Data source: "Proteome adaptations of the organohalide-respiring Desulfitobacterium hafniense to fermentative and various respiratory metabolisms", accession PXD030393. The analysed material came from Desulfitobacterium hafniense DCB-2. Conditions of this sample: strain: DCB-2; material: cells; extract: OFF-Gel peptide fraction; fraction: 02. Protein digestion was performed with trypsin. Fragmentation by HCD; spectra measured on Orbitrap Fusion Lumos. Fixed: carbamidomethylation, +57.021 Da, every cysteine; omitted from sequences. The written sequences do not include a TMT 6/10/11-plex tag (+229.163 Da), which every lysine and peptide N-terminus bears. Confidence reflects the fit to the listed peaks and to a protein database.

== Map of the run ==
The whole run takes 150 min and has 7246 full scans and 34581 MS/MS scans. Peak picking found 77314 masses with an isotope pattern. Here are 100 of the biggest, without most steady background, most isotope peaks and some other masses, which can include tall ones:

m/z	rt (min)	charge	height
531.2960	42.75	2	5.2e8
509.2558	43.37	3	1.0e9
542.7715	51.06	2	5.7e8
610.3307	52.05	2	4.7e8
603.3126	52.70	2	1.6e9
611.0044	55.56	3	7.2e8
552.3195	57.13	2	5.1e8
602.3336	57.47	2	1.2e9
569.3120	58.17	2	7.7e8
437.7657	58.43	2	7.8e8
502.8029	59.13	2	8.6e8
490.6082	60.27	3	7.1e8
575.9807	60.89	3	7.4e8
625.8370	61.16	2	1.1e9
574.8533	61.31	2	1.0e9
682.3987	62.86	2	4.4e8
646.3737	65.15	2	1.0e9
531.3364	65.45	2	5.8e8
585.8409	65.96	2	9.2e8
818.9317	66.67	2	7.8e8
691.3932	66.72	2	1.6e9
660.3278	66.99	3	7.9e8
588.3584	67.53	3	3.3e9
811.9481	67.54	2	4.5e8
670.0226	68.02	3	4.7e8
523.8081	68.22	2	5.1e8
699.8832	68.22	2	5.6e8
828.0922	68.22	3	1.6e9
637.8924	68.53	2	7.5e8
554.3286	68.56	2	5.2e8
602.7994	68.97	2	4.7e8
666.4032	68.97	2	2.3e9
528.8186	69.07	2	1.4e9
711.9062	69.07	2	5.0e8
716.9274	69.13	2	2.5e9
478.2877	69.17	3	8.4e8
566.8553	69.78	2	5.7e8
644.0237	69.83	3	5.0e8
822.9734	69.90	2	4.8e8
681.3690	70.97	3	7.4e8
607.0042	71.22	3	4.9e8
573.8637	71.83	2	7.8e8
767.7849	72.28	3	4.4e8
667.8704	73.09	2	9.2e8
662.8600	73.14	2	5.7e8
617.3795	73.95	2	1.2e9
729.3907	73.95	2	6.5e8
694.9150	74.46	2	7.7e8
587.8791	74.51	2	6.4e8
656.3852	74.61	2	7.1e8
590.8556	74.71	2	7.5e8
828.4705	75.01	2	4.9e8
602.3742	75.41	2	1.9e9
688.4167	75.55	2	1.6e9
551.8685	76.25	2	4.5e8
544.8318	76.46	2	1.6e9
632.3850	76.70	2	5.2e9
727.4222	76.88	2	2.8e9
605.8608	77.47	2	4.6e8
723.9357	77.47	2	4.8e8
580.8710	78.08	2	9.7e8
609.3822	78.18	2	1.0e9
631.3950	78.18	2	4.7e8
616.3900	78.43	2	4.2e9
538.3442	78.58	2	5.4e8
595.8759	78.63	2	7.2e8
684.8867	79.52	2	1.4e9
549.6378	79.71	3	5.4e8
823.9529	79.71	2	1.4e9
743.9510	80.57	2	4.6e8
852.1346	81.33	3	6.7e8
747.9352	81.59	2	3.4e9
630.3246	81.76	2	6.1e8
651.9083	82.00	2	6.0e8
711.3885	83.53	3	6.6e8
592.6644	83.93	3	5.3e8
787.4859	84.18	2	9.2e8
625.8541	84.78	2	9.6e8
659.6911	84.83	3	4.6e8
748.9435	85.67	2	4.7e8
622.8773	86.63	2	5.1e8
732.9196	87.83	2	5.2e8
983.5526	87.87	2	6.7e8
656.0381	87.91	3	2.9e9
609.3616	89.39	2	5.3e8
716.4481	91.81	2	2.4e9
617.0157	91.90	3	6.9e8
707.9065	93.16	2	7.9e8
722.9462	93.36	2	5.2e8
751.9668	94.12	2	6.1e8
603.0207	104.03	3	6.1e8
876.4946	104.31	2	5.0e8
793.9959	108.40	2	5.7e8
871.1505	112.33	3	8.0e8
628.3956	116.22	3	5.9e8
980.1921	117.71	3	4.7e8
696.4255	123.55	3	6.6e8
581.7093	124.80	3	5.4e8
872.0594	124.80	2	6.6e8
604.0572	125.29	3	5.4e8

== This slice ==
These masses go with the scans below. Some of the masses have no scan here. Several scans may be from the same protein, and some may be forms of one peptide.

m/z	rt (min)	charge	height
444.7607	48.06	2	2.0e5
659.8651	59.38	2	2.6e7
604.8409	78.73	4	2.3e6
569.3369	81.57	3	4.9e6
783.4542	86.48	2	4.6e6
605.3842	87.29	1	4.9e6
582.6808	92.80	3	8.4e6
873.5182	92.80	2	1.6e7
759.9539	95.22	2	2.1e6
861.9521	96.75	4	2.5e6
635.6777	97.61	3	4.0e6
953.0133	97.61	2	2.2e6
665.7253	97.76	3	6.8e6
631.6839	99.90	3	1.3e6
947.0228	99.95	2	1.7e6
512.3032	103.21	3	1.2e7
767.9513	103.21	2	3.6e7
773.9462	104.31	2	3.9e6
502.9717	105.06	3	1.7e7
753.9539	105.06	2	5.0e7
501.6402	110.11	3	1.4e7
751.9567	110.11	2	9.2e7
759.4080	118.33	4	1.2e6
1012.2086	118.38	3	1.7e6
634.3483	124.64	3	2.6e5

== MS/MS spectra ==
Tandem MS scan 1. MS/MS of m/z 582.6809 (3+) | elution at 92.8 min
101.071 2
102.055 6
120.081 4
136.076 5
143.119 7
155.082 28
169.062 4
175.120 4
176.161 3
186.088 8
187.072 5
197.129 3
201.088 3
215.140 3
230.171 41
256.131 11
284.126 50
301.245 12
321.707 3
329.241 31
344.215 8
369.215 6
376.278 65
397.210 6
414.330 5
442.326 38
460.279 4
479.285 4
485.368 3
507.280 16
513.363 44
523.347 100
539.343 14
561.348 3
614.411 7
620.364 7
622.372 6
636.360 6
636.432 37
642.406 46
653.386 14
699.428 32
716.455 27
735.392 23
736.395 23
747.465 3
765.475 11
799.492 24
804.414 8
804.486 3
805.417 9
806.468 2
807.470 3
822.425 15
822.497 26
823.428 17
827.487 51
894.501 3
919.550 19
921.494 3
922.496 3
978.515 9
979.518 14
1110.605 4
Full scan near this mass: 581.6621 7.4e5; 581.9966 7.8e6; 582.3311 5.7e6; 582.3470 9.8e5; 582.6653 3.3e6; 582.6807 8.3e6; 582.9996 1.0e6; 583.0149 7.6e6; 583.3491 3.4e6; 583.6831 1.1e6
Suggested sequence: VIAEGQPGEIFK [almost certain, 99%]
Peak assignments: immonium Q (101.07), immonium E (102.06), immonium F (120.08), int(PG) (155.08), int(EG-H2O) (169.06), int(GQ) (186.09), int(EG) (187.07), int(AE) (201.09), cleaved tag (230.17), int(PGE) (284.13), a1 (301.25), b1 (329.24), y1 (376.28), int(PGEI) (397.21), a2 (414.33), b2 (442.33), y6^2+ (460.28), a3 (485.37), b3 (513.36), y2 (523.35), a4 (614.41), y3 (636.43), b4 (642.41), b5 (699.43), y4-H2O (747.47), y4 (765.48), a6 (799.49), y5-H2O (804.49), y5 (822.50), b6 (827.49), y6 (919.55), b9 (1110.61)

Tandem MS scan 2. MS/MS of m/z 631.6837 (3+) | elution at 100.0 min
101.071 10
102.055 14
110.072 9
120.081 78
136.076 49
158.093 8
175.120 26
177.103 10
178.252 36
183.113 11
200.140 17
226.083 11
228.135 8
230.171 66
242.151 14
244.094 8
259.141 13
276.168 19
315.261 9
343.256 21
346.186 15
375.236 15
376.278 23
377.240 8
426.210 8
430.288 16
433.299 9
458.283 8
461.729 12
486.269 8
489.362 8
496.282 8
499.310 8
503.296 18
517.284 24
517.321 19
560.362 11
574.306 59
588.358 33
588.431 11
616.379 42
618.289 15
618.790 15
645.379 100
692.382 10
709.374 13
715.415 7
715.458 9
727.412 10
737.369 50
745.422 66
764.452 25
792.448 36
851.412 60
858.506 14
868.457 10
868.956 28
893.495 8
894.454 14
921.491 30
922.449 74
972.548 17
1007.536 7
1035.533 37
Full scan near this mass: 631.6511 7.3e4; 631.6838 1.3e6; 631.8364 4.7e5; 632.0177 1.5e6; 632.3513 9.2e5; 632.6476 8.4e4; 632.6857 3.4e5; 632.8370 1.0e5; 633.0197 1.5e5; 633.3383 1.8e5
Suggested sequence: LSSAGFENIELQVTR [almost certain, 99%]
Peak assignments: immonium Q (101.07), immonium E (102.06), immonium F (120.08), y1-NH3 (158.09), y1 (175.12), int(NI-CO) (200.14), int(EN-H2O) (226.08), int(NI) (228.14), cleaved tag (230.17), int(LQ) (242.15), int(EN) (244.09), y2-NH3 (259.14), y2 (276.17), a1 (315.26), b1 (343.26), y3 (375.24), b2 (430.29), y4-NH3 (486.27), b3-H2O (499.31), y4 (503.30), b3 (517.32), a4 (560.36), b4 (588.36), y5 (616.38), b5 (645.38), y6-H2O (727.41), y6 (745.42), a6 (764.45), b6 (792.45), y7 (858.51), a7 (893.50), b7 (921.49), y8 (972.55), a8 (1007.54), b8 (1035.53)

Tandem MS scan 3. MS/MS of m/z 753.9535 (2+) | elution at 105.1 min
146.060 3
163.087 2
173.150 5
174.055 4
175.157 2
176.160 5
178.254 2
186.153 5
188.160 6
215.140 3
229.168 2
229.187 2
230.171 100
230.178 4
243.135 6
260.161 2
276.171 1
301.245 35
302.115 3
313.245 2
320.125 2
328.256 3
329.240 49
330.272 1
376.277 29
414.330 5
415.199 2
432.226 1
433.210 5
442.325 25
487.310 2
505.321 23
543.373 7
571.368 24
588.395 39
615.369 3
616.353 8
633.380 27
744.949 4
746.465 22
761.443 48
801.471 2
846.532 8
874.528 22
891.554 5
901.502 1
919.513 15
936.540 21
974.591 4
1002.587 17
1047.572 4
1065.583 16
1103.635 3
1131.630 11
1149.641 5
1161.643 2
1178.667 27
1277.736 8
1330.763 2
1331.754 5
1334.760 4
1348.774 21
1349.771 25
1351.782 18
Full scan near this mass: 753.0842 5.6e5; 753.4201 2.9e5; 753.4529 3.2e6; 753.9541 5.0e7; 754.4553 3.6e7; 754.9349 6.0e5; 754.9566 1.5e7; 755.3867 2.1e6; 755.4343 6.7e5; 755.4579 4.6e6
Suggested sequence: VLEW(kyn)LQEK [highly likely, 90%]
Peak assignments: int(LE-CO) (215.14), cleaved tag (230.17), int(LE) (243.14), a1 (301.25), int(EW(kyn)-H2O) (302.12), int(EW(kyn)) (320.13), b1 (329.24), y1 (376.28), a2 (414.33), int(LEW(kyn)-H2O) (415.20), int(W(kyn)LQ) (432.23), int(LEW(kyn)) (433.21), b2 (442.33), y2-H2O (487.31), y2 (505.32), a3 (543.37), b3 (571.37), y3-H2O (615.37), y3-NH3 (616.35), y3 (633.38), precursor-H2O^2+ (744.95), y4 (746.47), b4 (761.44), a5 (846.53), b5 (874.53), y5-NH3 (919.51), y5 (936.54), a6 (974.59), b6 (1002.59), y6-H2O (1047.57), y6 (1065.58), a7 (1103.64), b7 (1131.63), y7-NH3 (1161.64), y7 (1178.67)

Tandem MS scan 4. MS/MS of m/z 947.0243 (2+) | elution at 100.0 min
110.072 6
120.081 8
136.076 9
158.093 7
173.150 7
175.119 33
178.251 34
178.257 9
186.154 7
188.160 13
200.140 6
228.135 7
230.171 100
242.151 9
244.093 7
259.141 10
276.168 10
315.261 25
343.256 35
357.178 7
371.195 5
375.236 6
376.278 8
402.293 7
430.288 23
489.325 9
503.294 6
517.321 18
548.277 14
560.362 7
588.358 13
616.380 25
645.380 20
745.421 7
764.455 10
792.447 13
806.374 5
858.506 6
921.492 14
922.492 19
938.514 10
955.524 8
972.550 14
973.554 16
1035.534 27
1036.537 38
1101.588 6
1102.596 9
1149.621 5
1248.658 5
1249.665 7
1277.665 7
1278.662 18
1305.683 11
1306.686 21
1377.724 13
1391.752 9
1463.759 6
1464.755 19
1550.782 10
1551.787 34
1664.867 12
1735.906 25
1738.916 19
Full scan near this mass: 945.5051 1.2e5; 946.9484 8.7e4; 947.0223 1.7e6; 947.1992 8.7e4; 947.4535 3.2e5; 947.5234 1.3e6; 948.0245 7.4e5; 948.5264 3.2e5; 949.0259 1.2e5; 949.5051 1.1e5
The same neutral mass as scan 2, at another charge and at about the same time. Shared peaks include that scan's y1, y2, y3, y4, y5, y6, y7 and y8.
Suggested sequence: LSSAGFENIELQVTR [almost certain, 99%]
Peak assignments: immonium F (120.08), y1-NH3 (158.09), y1 (175.12), int(NI-CO) (200.14), int(NI) (228.14), cleaved tag (230.17), int(LQ) (242.15), int(EN) (244.09), y2-NH3 (259.14), y2 (276.17), a1 (315.26), b1 (343.26), int(ENI) (357.18), int(ELQ) (371.20), y3 (375.24), a2 (402.29), b2 (430.29), a3 (489.33), y4 (503.29), b3 (517.32), a4 (560.36), b4 (588.36), y5 (616.38), b5 (645.38), y6 (745.42), a6 (764.46), b6 (792.45), y7 (858.51), b7 (921.49), precursor-NH3^2+ (938.51), y8-NH3 (955.52), y8 (972.55), y8 isotope (973.55), b8 (1035.53), y9 (1101.59), y10 (1248.66), a10 (1249.67), b10 (1277.67), y11 (1305.68), y13 (1463.76), y14 (1550.78)

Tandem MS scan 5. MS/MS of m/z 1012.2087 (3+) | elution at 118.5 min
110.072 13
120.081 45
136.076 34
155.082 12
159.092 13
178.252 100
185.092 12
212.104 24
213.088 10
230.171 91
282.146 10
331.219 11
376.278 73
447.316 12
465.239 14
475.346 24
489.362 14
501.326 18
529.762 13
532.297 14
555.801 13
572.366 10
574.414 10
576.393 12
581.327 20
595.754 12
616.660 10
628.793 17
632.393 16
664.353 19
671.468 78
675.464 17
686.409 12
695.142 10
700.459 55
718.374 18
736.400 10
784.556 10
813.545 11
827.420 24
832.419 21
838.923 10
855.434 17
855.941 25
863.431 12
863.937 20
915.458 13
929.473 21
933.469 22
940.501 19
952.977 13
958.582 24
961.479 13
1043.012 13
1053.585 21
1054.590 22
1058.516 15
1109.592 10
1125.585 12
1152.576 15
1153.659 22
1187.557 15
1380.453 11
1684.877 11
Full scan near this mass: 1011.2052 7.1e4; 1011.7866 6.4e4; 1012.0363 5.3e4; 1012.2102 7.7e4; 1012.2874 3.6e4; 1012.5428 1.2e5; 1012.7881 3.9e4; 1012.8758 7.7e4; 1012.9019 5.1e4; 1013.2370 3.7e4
Suggested sequence: HDVYNAEECFLTGTAAELIPVVK [highly likely, 90%]
Peak assignments: immonium H (110.07), immonium F (120.08), immonium Y (136.08), cleaved tag (230.17), y1 (376.28), b6^2+ (465.24), y2 (475.35), b7^2+ (529.76), y3 (574.41), b3 (581.33), y4 (671.47), y5 (784.56), b6 (929.47), y17^2+ (1053.59), b7 (1058.52), b8 (1187.56)

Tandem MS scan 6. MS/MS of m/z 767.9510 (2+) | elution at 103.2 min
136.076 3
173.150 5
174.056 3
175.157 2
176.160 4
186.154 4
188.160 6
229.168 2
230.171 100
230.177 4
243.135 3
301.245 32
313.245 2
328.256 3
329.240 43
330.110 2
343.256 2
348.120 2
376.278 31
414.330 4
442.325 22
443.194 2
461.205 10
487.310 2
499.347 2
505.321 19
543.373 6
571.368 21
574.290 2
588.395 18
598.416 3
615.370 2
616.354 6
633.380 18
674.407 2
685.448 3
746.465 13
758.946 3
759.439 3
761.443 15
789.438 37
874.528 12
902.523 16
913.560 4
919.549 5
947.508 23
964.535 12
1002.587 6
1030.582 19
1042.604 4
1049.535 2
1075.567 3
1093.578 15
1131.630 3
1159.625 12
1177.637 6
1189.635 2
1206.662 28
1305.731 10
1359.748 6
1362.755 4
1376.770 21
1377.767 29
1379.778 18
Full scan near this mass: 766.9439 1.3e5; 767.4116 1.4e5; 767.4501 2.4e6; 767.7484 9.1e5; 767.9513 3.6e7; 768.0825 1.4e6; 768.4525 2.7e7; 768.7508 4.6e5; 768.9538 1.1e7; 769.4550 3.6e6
Against scan 3, the neutral mass is about 28.00 Da heavier. Shared peaks include that scan's b1, b2, b3, y1, y2, y3 and y4. Moved by the same mass: scan 3's b4 to 789.44, b5 to 902.52, b6 to 1030.58, b7 to 1159.63, y5 to 964.54.
Suggested sequence: VLEW(diox)LQEK [highly likely, 90%]
Peak assignments: cleaved tag (230.17), int(LE) (243.14), a1 (301.25), b1 (329.24), int(EW(diox)-H2O) (330.11), int(EW(diox)) (348.12), y1 (376.28), a2 (414.33), b2 (442.33), int(LEW(diox)-H2O) (443.19), int(LEW(diox)) (461.21), y2-H2O (487.31), y2 (505.32), a3 (543.37), b3 (571.37), int(LEW(diox)L) (574.29), y3-H2O (615.37), y3-NH3 (616.35), y3 (633.38), y4 (746.47), precursor-H2O^2+ (758.95), precursor-NH3^2+ (759.44), a4 (761.44), b4 (789.44), a5 (874.53), b5 (902.52), y5-NH3 (947.51), y5 (964.54), a6 (1002.59), b6 (1030.58), y6-H2O (1075.57), y6 (1093.58), a7 (1131.63), b7 (1159.63), y7-NH3 (1189.64), y7 (1206.66)

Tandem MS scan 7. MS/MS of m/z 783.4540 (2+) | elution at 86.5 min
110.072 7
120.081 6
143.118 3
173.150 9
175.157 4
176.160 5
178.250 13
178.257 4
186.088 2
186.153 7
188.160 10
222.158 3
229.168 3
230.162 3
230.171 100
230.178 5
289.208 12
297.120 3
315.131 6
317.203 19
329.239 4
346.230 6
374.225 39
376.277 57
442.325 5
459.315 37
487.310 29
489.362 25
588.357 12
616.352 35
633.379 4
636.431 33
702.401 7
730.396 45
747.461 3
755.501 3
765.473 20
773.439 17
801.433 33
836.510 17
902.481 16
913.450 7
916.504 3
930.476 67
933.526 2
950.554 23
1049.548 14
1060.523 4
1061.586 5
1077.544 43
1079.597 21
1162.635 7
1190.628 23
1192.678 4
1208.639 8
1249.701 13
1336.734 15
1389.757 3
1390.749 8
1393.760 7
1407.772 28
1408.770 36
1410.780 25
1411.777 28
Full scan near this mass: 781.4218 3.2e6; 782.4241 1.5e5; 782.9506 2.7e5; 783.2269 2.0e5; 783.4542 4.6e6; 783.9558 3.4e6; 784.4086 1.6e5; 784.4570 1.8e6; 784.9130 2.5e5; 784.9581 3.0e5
Suggested sequence: SGIENAEFLK [almost certain, 99%]
Peak assignments: immonium F (120.08), int(NA) (186.09), cleaved tag (230.17), a1 (289.21), int(ENA-H2O) (297.12), int(ENA) (315.13), b1 (317.20), a2 (346.23), b2 (374.23), y1 (376.28), a3 (459.32), b3 (487.31), y2 (489.36), a4 (588.36), b4 (616.35), y3 (636.43), a5 (702.40), b5 (730.40), y4-H2O (747.46), y4 (765.47), a6 (773.44), b6 (801.43), y5 (836.51), a7 (902.48), b7-NH3 (913.45), b7 (930.48), y6-NH3 (933.53), y6 (950.55), a8 (1049.55), b8-NH3 (1060.52), y7-H2O (1061.59), b8 (1077.54), y7 (1079.60), a9 (1162.64), b9 (1190.63), y8 (1192.68), y9 (1249.70)

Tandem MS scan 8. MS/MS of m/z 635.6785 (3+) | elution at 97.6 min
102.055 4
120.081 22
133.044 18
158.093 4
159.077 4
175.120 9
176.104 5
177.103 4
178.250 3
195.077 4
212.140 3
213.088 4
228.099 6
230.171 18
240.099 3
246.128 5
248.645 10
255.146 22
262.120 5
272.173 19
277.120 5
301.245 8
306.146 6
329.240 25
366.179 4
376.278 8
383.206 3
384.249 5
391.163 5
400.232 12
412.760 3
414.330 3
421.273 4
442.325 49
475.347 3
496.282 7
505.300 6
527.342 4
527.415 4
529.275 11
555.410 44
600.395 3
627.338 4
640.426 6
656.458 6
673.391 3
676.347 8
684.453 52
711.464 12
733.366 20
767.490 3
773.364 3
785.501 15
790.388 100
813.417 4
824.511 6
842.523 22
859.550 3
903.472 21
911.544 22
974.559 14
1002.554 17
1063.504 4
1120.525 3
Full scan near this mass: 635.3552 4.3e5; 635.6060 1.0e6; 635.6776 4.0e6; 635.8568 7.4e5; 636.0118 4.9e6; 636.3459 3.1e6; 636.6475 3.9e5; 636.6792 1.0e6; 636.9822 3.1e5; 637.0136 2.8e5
Suggested sequence: VLIETGCIGGFEQPR [almost certain, 99%]
Peak assignments: immonium E (102.06), immonium F (120.08), immonium C(cam) (133.04), y1-NH3 (158.09), int(TG) (159.08), y1 (175.12), cleaved tag (230.17), y2-NH3 (255.15), int(GGF) (262.12), y2 (272.17), int(FE) (277.12), a1 (301.25), b1 (329.24), y3-NH3 (383.21), int(GGFE) (391.16), y3 (400.23), a2 (414.33), b2 (442.33), a3 (527.42), y4 (529.28), b3 (555.41), a4 (656.46), y5 (676.35), b4 (684.45), y6 (733.37), b5-H2O (767.49), y7-NH3 (773.36), b5 (785.50), y7 (790.39), b6-H2O (824.51), b6 (842.52), y8 (903.47), a7 (974.56), b7 (1002.55), y9 (1063.50), y10 (1120.53)

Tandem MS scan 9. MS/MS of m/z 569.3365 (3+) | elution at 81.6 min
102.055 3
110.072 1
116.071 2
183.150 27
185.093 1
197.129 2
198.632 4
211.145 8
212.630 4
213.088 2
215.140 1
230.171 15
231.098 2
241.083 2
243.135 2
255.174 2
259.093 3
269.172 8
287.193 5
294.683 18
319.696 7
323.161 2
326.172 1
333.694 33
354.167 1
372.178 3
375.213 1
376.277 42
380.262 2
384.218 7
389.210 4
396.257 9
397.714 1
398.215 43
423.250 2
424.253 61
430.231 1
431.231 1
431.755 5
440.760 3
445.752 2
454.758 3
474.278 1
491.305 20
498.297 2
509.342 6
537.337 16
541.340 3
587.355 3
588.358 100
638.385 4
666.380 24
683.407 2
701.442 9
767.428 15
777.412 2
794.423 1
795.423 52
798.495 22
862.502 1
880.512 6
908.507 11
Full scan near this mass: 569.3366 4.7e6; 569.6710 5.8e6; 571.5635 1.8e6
Suggested sequence: GHIEEIPLPDK [almost certain, 99%]
Peak assignments: immonium E (102.06), immonium H (110.07), int(IP-CO) (183.15), int(PD-CO) (185.09), int(IP) (211.15), b2^2+ (212.63), int(PD) (213.09), int(IE-CO) (215.14), cleaved tag (230.17), int(EE-CO) (231.10), int(EE-H2O) (241.08), int(IE) (243.14), int(EE) (259.09), b3^2+ (269.17), b1 (287.19), y3^2+ (294.68), int(LPD) (326.17), b4^2+ (333.69), int(IEE-H2O) (354.17), int(IEE) (372.18), y1 (376.28), b5-H2O^2+ (389.21), a2 (396.26), b5^2+ (398.22), b2 (424.25), b6-H2O^2+ (445.75), b6^2+ (454.76), y2-NH3 (474.28), y2 (491.31), a3 (509.34), b3 (537.34), y3 (588.36), a4 (638.39), b4 (666.38), y4 (701.44), a5 (767.43), b5-H2O (777.41), b5 (795.42), y5 (798.50), a6 (880.51), b6 (908.51)

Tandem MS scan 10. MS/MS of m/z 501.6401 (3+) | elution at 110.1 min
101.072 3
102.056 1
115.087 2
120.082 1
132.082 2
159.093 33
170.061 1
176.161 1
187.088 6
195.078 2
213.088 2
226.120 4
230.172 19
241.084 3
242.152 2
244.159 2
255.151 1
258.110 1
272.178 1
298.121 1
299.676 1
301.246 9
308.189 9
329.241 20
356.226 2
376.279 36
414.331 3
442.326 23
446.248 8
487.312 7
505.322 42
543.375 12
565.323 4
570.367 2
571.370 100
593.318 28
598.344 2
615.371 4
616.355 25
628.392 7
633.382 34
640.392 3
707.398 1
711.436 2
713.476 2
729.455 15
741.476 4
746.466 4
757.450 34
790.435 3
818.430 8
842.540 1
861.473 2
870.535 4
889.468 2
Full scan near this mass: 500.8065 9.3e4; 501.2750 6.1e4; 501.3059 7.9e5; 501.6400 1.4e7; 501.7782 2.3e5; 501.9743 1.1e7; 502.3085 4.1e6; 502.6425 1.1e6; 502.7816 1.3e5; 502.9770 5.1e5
Relative to scan 3, the neutral mass is about 3.99 Da lighter. The peaks in common include that scan's b1, b2, b3, y1, y2, y3 and y4. Shifted by that mass: that scan's b4 to 757.45, b5 to 870.54.
Suggested sequence: VLEWLQEK [almost certain, 99%]
Peak assignments: immonium Q (101.07), immonium E (102.06), immonium W (159.09), cleaved tag (230.17), int(LQ) (242.15), y2-H2O^2+ (244.16), int(QE) (258.11), a1 (301.25), y3-H2O^2+ (308.19), b1 (329.24), y1 (376.28), a2 (414.33), b2 (442.33), y2-H2O (487.31), y2 (505.32), a3 (543.38), b3 (571.37), y3-H2O (615.37), y3-NH3 (616.36), y3 (633.38), a4 (729.46), y4 (746.47), b4 (757.45), a5 (842.54), b5 (870.54)

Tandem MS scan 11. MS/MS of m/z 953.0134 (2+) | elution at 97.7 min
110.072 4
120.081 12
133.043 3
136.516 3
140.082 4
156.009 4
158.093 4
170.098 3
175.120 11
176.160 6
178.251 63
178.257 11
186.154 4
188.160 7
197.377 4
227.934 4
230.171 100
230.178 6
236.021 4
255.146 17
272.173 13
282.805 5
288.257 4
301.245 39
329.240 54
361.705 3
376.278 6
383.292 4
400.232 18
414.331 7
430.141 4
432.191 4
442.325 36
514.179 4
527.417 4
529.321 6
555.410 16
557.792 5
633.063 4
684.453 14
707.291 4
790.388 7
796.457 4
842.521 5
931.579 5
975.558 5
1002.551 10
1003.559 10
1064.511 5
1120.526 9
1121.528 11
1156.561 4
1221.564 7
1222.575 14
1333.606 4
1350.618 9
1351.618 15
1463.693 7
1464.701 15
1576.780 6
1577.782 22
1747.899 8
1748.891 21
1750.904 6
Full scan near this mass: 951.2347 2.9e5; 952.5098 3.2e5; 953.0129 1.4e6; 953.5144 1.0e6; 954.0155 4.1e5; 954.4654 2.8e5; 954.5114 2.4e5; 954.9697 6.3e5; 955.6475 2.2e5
The same neutral mass as scan 8, in a different charge state and at about the same time. The peaks in common include scan 8's b4, b6, b7, y1, y2, y3, y7 and y10.
Suggested sequence: VLIETGCIGGFEQPR [almost certain, 99%]
Peak assignments: immonium F (120.08), immonium C(cam) (133.04), y1-NH3 (158.09), y1 (175.12), cleaved tag (230.17), y2-NH3 (255.15), y2 (272.17), a1 (301.25), b1 (329.24), y3 (400.23), a2 (414.33), int(TGCI) (432.19), b2 (442.33), a3 (527.42), b3 (555.41), b4 (684.45), y7 (790.39), b6 (842.52), b7 (1002.55), b7 isotope (1003.56), y10 (1120.53), y10 isotope (1121.53), y11 (1221.56), y12 (1350.62), y13 (1463.69), y14 (1576.78)

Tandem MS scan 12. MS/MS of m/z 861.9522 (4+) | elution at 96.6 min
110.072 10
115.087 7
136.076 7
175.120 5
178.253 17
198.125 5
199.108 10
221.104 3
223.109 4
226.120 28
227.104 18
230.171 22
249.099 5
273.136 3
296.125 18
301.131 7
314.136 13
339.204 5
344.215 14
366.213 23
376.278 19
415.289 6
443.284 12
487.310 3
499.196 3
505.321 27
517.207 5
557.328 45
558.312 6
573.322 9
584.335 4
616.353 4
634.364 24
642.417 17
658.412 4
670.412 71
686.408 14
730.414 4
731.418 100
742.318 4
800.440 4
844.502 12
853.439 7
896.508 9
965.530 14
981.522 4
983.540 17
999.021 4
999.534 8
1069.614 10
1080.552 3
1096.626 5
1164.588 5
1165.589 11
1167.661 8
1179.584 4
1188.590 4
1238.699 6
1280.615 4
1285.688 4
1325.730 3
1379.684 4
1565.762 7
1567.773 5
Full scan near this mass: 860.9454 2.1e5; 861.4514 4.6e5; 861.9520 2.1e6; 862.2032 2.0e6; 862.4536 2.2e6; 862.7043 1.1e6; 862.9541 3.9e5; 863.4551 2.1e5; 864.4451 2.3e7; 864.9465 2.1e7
Suggested sequence: NVNIPESIAASYQVQH(ox)YSEPQLPEEK [more likely than not, 70%]
Peak assignments: immonium H (110.07), immonium Y (136.08), int(PQ-CO) (198.13), int(PE-CO) (199.11), int(PQ) (226.12), int(PE) (227.10), cleaved tag (230.17), int(PES-H2O) (296.13), int(PES) (314.14), int(PQL) (339.20), b1 (344.22), y4^2+ (366.21), y1 (376.28), a2 (415.29), b2 (443.28), y2-H2O (487.31), y2 (505.32), b3 (557.33), y3-H2O (616.35), y3 (634.36), a4 (642.42), b4 (670.41), y4 (731.42), y5 (844.50), b6 (896.51), b7-H2O (965.53), b7 (983.54), b16^2+ (999.02), y7 (1069.61), b17^2+ (1080.55), b8 (1096.63), b9 (1167.66), b19-H2O^2+ (1179.58), b19^2+ (1188.59), b10 (1238.70), y9 (1285.69), b11 (1325.73), y22-NH3^2+ (1379.68)

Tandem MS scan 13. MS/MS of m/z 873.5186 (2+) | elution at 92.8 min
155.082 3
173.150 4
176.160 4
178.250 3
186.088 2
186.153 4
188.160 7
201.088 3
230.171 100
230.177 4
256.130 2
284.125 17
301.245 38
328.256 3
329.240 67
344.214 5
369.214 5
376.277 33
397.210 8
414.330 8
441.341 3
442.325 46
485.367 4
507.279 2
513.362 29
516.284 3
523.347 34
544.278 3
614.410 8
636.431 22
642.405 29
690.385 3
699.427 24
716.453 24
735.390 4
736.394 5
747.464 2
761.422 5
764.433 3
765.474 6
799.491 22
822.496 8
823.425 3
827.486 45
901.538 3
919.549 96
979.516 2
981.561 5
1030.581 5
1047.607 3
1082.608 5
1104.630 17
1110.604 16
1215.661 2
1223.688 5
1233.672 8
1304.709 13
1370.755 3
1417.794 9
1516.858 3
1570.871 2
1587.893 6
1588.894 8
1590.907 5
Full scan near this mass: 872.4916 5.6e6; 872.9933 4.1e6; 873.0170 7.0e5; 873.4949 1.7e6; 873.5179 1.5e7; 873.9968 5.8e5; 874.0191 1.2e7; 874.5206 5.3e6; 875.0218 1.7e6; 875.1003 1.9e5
Same neutral mass as scan 1, at another charge and at about the same time. Recurring here: scan 1's b6, b9, y1, y2, y3, y4, y5 and y6.
Suggested sequence: VIAEGQPGEIFK [almost certain, 99%]
Peak assignments: int(PG) (155.08), int(GQ) (186.09), int(AE) (201.09), cleaved tag (230.17), int(PGE) (284.13), a1 (301.25), b1 (329.24), y1 (376.28), int(PGEI) (397.21), a2 (414.33), b2 (442.33), a3 (485.37), b3 (513.36), y2 (523.35), int(PGEIF) (544.28), a4 (614.41), y3 (636.43), b4 (642.41), b5 (699.43), y4-H2O (747.46), y4 (765.47), a6 (799.49), y5 (822.50), b6 (827.49), y6-H2O (901.54), y6 (919.55), b8 (981.56), y7-NH3 (1030.58), y7 (1047.61), a9 (1082.61), y8 (1104.63), b9 (1110.60), y9-H2O (1215.66), b10 (1223.69), y9 (1233.67), y10 (1304.71), b11 (1370.76), y11 (1417.79)

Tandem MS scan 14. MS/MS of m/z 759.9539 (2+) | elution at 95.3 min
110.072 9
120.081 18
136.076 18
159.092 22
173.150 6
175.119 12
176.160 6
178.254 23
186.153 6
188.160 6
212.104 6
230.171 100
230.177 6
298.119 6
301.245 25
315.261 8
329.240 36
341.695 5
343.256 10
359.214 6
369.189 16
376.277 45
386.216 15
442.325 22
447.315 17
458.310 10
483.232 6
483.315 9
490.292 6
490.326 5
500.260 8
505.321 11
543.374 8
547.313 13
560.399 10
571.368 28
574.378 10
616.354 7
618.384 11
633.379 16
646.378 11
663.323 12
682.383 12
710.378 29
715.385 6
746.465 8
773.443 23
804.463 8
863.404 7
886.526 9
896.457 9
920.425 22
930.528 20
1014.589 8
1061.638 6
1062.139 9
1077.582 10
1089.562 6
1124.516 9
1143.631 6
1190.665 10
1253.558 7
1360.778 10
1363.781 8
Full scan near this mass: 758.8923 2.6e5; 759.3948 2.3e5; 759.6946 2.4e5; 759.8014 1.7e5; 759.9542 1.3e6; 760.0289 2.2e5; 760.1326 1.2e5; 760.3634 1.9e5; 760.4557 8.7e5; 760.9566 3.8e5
Against scan 10, this peptide measures about 15.99 Da heavier. Recurring here: scan 10's b1, b2, b3, y1, y2, y3 and y4. Moved by the same mass: that scan's b4 to 773.44, b5 to 886.53.
Suggested sequence: VLEW(ox)LQEK [highly likely, 90%]
Peak assignments: immonium W (159.09), cleaved tag (230.17), a1 (301.25), b1 (329.24), y1 (376.28), b2 (442.33), y2 (505.32), a3 (543.37), b3 (571.37), y3-NH3 (616.35), y3 (633.38), y4 (746.47), b4 (773.44), b5 (886.53), y5-H2O (930.53), b6 (1014.59), y6 (1077.58), b7 (1143.63), y7 (1190.67)

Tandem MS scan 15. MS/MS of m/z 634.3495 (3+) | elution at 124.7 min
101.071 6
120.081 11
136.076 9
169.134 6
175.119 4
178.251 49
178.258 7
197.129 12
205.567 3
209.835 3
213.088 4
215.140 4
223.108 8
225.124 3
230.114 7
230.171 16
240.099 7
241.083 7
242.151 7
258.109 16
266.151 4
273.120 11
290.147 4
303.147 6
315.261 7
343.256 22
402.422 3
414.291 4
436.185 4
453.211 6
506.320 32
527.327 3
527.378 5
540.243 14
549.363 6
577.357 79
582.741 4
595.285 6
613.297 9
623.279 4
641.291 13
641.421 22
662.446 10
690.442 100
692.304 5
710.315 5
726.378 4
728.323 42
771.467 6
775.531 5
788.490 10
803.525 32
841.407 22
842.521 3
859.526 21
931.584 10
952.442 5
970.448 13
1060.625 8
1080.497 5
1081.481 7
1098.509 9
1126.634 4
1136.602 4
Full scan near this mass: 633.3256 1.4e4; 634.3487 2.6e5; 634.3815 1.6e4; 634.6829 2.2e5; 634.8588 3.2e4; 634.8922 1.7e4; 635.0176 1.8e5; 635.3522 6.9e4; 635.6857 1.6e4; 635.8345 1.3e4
Suggested sequence: IYALLQELSTSYRD [almost certain, 99%]
Peak assignments: immonium Q (101.07), immonium Y (136.08), int(QE-CO) (230.11), cleaved tag (230.17), int(QE-H2O) (240.10), int(LQ) (242.15), int(QE) (258.11), y2-NH3 (273.12), y2 (290.15), a1 (315.26), b1 (343.26), y3-NH3 (436.19), y3 (453.21), b2 (506.32), y4 (540.24), a3 (549.36), b3 (577.36), y5-H2O (623.28), y5 (641.29), a4 (662.45), b4 (690.44), y6-H2O (710.32), y6 (728.32), a5 (775.53), b5 (803.53), y7 (841.41), b6 (931.58), y8-H2O (952.44), y8 (970.45), b7 (1060.63), y9-H2O (1080.50), y9-NH3 (1081.48), y9 (1098.51)

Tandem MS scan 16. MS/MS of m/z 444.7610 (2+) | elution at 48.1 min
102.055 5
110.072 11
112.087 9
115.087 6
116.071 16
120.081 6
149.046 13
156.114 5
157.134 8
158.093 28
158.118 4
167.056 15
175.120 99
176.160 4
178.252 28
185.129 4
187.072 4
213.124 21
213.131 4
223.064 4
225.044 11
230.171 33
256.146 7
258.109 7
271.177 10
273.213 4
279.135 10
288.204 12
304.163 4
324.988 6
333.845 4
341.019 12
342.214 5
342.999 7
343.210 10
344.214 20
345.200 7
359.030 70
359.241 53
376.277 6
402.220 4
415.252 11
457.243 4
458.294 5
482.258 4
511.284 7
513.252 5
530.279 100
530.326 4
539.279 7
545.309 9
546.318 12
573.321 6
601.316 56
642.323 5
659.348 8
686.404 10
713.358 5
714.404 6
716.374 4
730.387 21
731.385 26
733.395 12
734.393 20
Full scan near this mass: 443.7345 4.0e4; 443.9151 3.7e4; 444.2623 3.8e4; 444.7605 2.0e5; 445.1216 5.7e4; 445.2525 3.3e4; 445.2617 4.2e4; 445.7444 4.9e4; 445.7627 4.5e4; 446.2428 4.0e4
Suggested sequence: GGADAIR [about even, 45%]; GGADIAR [less likely, 20%]
Peak assignments for the first candidate: immonium R-NH3 (112.09), int(AI-CO) (157.13), y1-NH3 (158.09), y1 (175.12), int(AI) (185.13), int(AD) (187.07), cleaved tag (230.17), int(ADA) (258.11), y2-NH3 (271.18), y2 (288.20), y3-NH3 (342.21), b2 (344.21), y3 (359.24), b3 (415.25), y4-NH3 (457.24), b4 (530.28), y5 (545.31), a5 (573.32), b5 (601.32), a6 (686.40), b6 (714.40)

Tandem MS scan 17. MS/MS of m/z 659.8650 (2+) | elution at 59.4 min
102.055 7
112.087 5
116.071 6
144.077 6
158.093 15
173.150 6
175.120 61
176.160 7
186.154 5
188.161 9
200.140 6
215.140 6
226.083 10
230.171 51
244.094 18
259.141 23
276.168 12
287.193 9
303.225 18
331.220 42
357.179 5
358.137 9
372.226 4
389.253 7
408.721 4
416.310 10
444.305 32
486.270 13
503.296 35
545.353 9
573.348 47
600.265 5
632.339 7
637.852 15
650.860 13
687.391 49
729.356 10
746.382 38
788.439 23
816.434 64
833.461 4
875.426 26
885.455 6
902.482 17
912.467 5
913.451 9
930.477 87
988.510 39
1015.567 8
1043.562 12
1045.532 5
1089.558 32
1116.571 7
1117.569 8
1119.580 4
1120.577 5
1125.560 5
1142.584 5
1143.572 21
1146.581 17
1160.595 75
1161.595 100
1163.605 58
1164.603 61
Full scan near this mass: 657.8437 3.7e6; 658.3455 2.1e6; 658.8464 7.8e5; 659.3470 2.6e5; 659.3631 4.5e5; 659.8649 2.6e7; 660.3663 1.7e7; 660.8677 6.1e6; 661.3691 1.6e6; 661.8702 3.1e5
Suggested sequence: TIENENITR [almost certain, 99%]
Peak assignments: immonium E (102.06), immonium R-NH3 (112.09), y1-NH3 (158.09), y1 (175.12), int(IT) (215.14), int(EN-H2O) (226.08), cleaved tag (230.17), int(EN) (244.09), y2-NH3 (259.14), y2 (276.17), a1 (303.23), b1 (331.22), int(IEN) (357.18), int(NEN) (358.14), y3-NH3 (372.23), y3 (389.25), a2 (416.31), b2 (444.31), y4-NH3 (486.27), y4 (503.30), a3 (545.35), b3 (573.35), y5 (632.34), precursor-H2O^2+ (650.86), b4 (687.39), y6-NH3 (729.36), y6 (746.38), a5 (788.44), b5 (816.43), y7 (875.43), a6 (902.48), b6-H2O (912.47), b6-NH3 (913.45), b6 (930.48), y8 (988.51), a7 (1015.57), b7 (1043.56)

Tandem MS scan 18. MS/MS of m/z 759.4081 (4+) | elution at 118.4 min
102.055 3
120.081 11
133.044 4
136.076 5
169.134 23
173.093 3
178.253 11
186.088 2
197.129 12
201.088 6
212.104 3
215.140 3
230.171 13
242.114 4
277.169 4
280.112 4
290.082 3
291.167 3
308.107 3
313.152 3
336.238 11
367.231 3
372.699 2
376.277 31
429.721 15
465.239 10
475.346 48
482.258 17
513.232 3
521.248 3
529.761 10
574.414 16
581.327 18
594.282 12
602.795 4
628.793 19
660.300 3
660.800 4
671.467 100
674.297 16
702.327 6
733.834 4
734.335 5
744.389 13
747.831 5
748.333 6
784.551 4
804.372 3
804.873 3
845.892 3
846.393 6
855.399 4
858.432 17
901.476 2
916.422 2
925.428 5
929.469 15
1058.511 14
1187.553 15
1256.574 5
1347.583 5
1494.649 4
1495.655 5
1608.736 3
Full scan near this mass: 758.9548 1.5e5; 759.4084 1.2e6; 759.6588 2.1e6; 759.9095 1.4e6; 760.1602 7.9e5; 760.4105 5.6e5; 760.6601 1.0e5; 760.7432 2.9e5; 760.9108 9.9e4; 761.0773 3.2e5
The same neutral mass as scan 5, at another charge and at about the same time. Recurring here: that scan's b7, b7^2+, b8, y1, y2, y3, y4 and y5.
Suggested sequence: HDVYNAEECFLTGTAAELIPVVK [almost certain, 99%]
Peak assignments: immonium E (102.06), immonium F (120.08), immonium C(cam) (133.04), immonium Y (136.08), int(PV-CO) (169.13), int(TA) (173.09), int(NA) (186.09), int(PV) (197.13), int(AE) (201.09), int(LT) (215.14), cleaved tag (230.17), int(CF-CO) (280.11), int(EC) (290.08), b3^2+ (291.17), int(CF) (308.11), y4^2+ (336.24), b1 (367.23), b4^2+ (372.70), y1 (376.28), b5^2+ (429.72), b6^2+ (465.24), y2 (475.35), b2 (482.26), b7-NH3^2+ (521.25), b7^2+ (529.76), y3 (574.41), b3 (581.33), b8^2+ (594.28), y4 (671.47), b9^2+ (674.30), b4 (744.39), b10^2+ (747.83), b10^2+ isotope (748.33), y5 (784.55), b11^2+ (804.37), b11^2+ isotope (804.87), b12-H2O^2+ (845.89), b5 (858.43), a6 (901.48), b14-NH3^2+ (925.43), b6 (929.47), b7 (1058.51), b8 (1187.55), b9 (1347.58), b10 (1494.65), b10 isotope (1495.66)

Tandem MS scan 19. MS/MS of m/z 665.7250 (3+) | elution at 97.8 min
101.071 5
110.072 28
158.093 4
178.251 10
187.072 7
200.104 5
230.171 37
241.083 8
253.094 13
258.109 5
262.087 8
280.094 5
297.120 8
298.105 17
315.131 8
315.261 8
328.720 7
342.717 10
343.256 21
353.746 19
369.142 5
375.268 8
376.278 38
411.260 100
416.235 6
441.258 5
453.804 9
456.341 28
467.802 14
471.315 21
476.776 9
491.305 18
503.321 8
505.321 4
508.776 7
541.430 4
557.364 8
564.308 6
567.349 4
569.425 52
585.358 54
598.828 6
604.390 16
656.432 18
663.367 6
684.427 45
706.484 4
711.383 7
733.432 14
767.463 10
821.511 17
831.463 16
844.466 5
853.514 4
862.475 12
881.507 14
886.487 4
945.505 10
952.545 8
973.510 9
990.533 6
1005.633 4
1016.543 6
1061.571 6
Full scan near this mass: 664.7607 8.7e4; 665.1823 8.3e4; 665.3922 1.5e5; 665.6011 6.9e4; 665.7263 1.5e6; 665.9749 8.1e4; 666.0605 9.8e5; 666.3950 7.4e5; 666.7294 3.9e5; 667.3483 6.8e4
Suggested sequence: LLIHDLAQEELDK [almost certain, 99%]
Peak assignments: immonium Q (101.07), immonium H (110.07), int(AQ) (200.10), cleaved tag (230.17), int(HD) (253.09), int(QE) (258.11), a1 (315.26), b1 (343.26), b4^2+ (353.75), y1 (376.28), b5^2+ (411.26), b2 (456.34), b6^2+ (467.80), y2 (491.31), b7^2+ (503.32), a3 (541.43), b8^2+ (567.35), b3 (569.43), y3 (604.39), b4 (706.48), y4 (733.43), b5 (821.51), y5-H2O (844.47), y5 (862.48), y6-NH3 (973.51), y6 (990.53), b7 (1005.63), y7 (1061.57)

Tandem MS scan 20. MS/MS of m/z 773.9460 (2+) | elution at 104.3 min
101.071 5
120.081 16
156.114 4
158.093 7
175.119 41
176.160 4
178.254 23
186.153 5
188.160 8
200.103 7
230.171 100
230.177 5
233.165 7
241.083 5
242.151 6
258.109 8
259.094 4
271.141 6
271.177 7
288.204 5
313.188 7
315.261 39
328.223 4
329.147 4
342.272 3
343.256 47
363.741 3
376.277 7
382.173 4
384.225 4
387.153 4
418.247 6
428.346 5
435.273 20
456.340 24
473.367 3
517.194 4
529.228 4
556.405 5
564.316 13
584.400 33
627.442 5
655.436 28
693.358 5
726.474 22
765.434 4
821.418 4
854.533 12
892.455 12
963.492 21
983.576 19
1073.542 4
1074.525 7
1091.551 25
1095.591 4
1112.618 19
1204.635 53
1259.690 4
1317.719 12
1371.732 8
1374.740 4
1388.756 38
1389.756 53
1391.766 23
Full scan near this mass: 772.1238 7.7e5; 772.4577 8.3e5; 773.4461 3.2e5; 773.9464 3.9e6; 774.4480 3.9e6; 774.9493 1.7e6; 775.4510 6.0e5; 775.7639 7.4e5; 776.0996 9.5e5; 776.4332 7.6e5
Suggested sequence: ILQAAQEEFLR [almost certain, 99%]
Peak assignments: immonium Q (101.07), immonium F (120.08), y1-NH3 (158.09), y1 (175.12), int(QA) (200.10), cleaved tag (230.17), int(EE-H2O) (241.08), int(LQ) (242.15), int(QE) (258.11), int(EE) (259.09), int(QAA) (271.14), y2-NH3 (271.18), y2 (288.20), int(LQA) (313.19), a1 (315.26), int(AQE) (329.15), b1 (343.26), int(LQAA) (384.23), int(QEE) (387.15), y3-NH3 (418.25), a2 (428.35), y3 (435.27), b2 (456.34), a3 (556.41), y4 (564.32), b3 (584.40), a4 (627.44), b4 (655.44), y5 (693.36), b5 (726.47), precursor-NH3^2+ (765.43), y6 (821.42), b6 (854.53), y7 (892.46), y8 (963.49), b7 (983.58), y9-H2O (1073.54), y9-NH3 (1074.53), y9 (1091.55), b8-NH3 (1095.59), b8 (1112.62), y10 (1204.64), b9 (1259.69)

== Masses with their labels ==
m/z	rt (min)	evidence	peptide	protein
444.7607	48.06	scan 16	GGADAIR (only a guess)	-
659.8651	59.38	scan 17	TIENENITR	TraB family protein (B8FW80)
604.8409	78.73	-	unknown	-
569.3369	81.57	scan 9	GHIEEIPLPDK	Arsenite methyltransferase (B8G144)
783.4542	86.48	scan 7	SGIENAEFLK	Arsenite methyltransferase (B8G144)
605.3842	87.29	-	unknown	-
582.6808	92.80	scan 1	VIAEGQPGEIFK	ilvE
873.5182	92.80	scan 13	VIAEGQPGEIFK	ilvE
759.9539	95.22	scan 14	VLEW(ox)LQEK	NMT1/THI5 like domain protein (B8FW73)
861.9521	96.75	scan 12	NVNIPESIAASYQVQH(ox)YSEPQLPEEK (uncertain)	NMT1/THI5 like domain protein (B8FW73), if the peptide is right
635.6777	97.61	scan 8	VLIETGCIGGFEQPR	Methionine synthase (B8FTB5)
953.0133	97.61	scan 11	VLIETGCIGGFEQPR	Methionine synthase (B8FTB5)
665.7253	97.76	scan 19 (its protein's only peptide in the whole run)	LLIHDLAQEELDK	Flavoprotein (B8FS30) (rests on one peptide)
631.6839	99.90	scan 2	LSSAGFENIELQVTR	Arsenite methyltransferase (B8G144)
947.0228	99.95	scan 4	LSSAGFENIELQVTR	Arsenite methyltransferase (B8G144)
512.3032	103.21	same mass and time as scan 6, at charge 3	VLEW(diox)LQEK	NMT1/THI5 like domain protein (B8FW73)
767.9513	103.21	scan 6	VLEW(diox)LQEK	NMT1/THI5 like domain protein (B8FW73)
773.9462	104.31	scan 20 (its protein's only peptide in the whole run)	ILQAAQEEFLR	Transcriptional regulator, TetR family (B8FXM8) (rests on one peptide)
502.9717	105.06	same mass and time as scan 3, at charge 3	VLEW(kyn)LQEK	NMT1/THI5 like domain protein (B8FW73)
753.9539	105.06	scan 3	VLEW(kyn)LQEK	NMT1/THI5 like domain protein (B8FW73)
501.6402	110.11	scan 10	VLEWLQEK	NMT1/THI5 like domain protein (B8FW73)
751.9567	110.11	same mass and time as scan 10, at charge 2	VLEWLQEK	NMT1/THI5 like domain protein (B8FW73)
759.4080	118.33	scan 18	HDVYNAEECFLTGTAAELIPVVK	ilvE
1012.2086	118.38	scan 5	HDVYNAEECFLTGTAAELIPVVK	ilvE
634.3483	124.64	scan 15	IYALLQELSTSYRD	Methionine synthase (B8FTB5)

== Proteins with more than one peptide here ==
- Scans 1, 5, 13 and 18: 2 peptides of Branched-chain-amino-acid aminotransferase (ilvE, B8FU94). These scans cover residues 235-257 and 262-273 of its 293 residues.
- Scans 2, 4, 7 and 9: 3 peptides of Arsenite methyltransferase (Dhaf_1201, B8G144). These scans cover residues 124-144 and 217-231 of its 270 residues.
- Scans 8, 11 and 15: 2 peptides of Methionine synthase (Dhaf_2318, B8FTB5). These scans cover residues 60-74 and 344-357 of its 357 residues.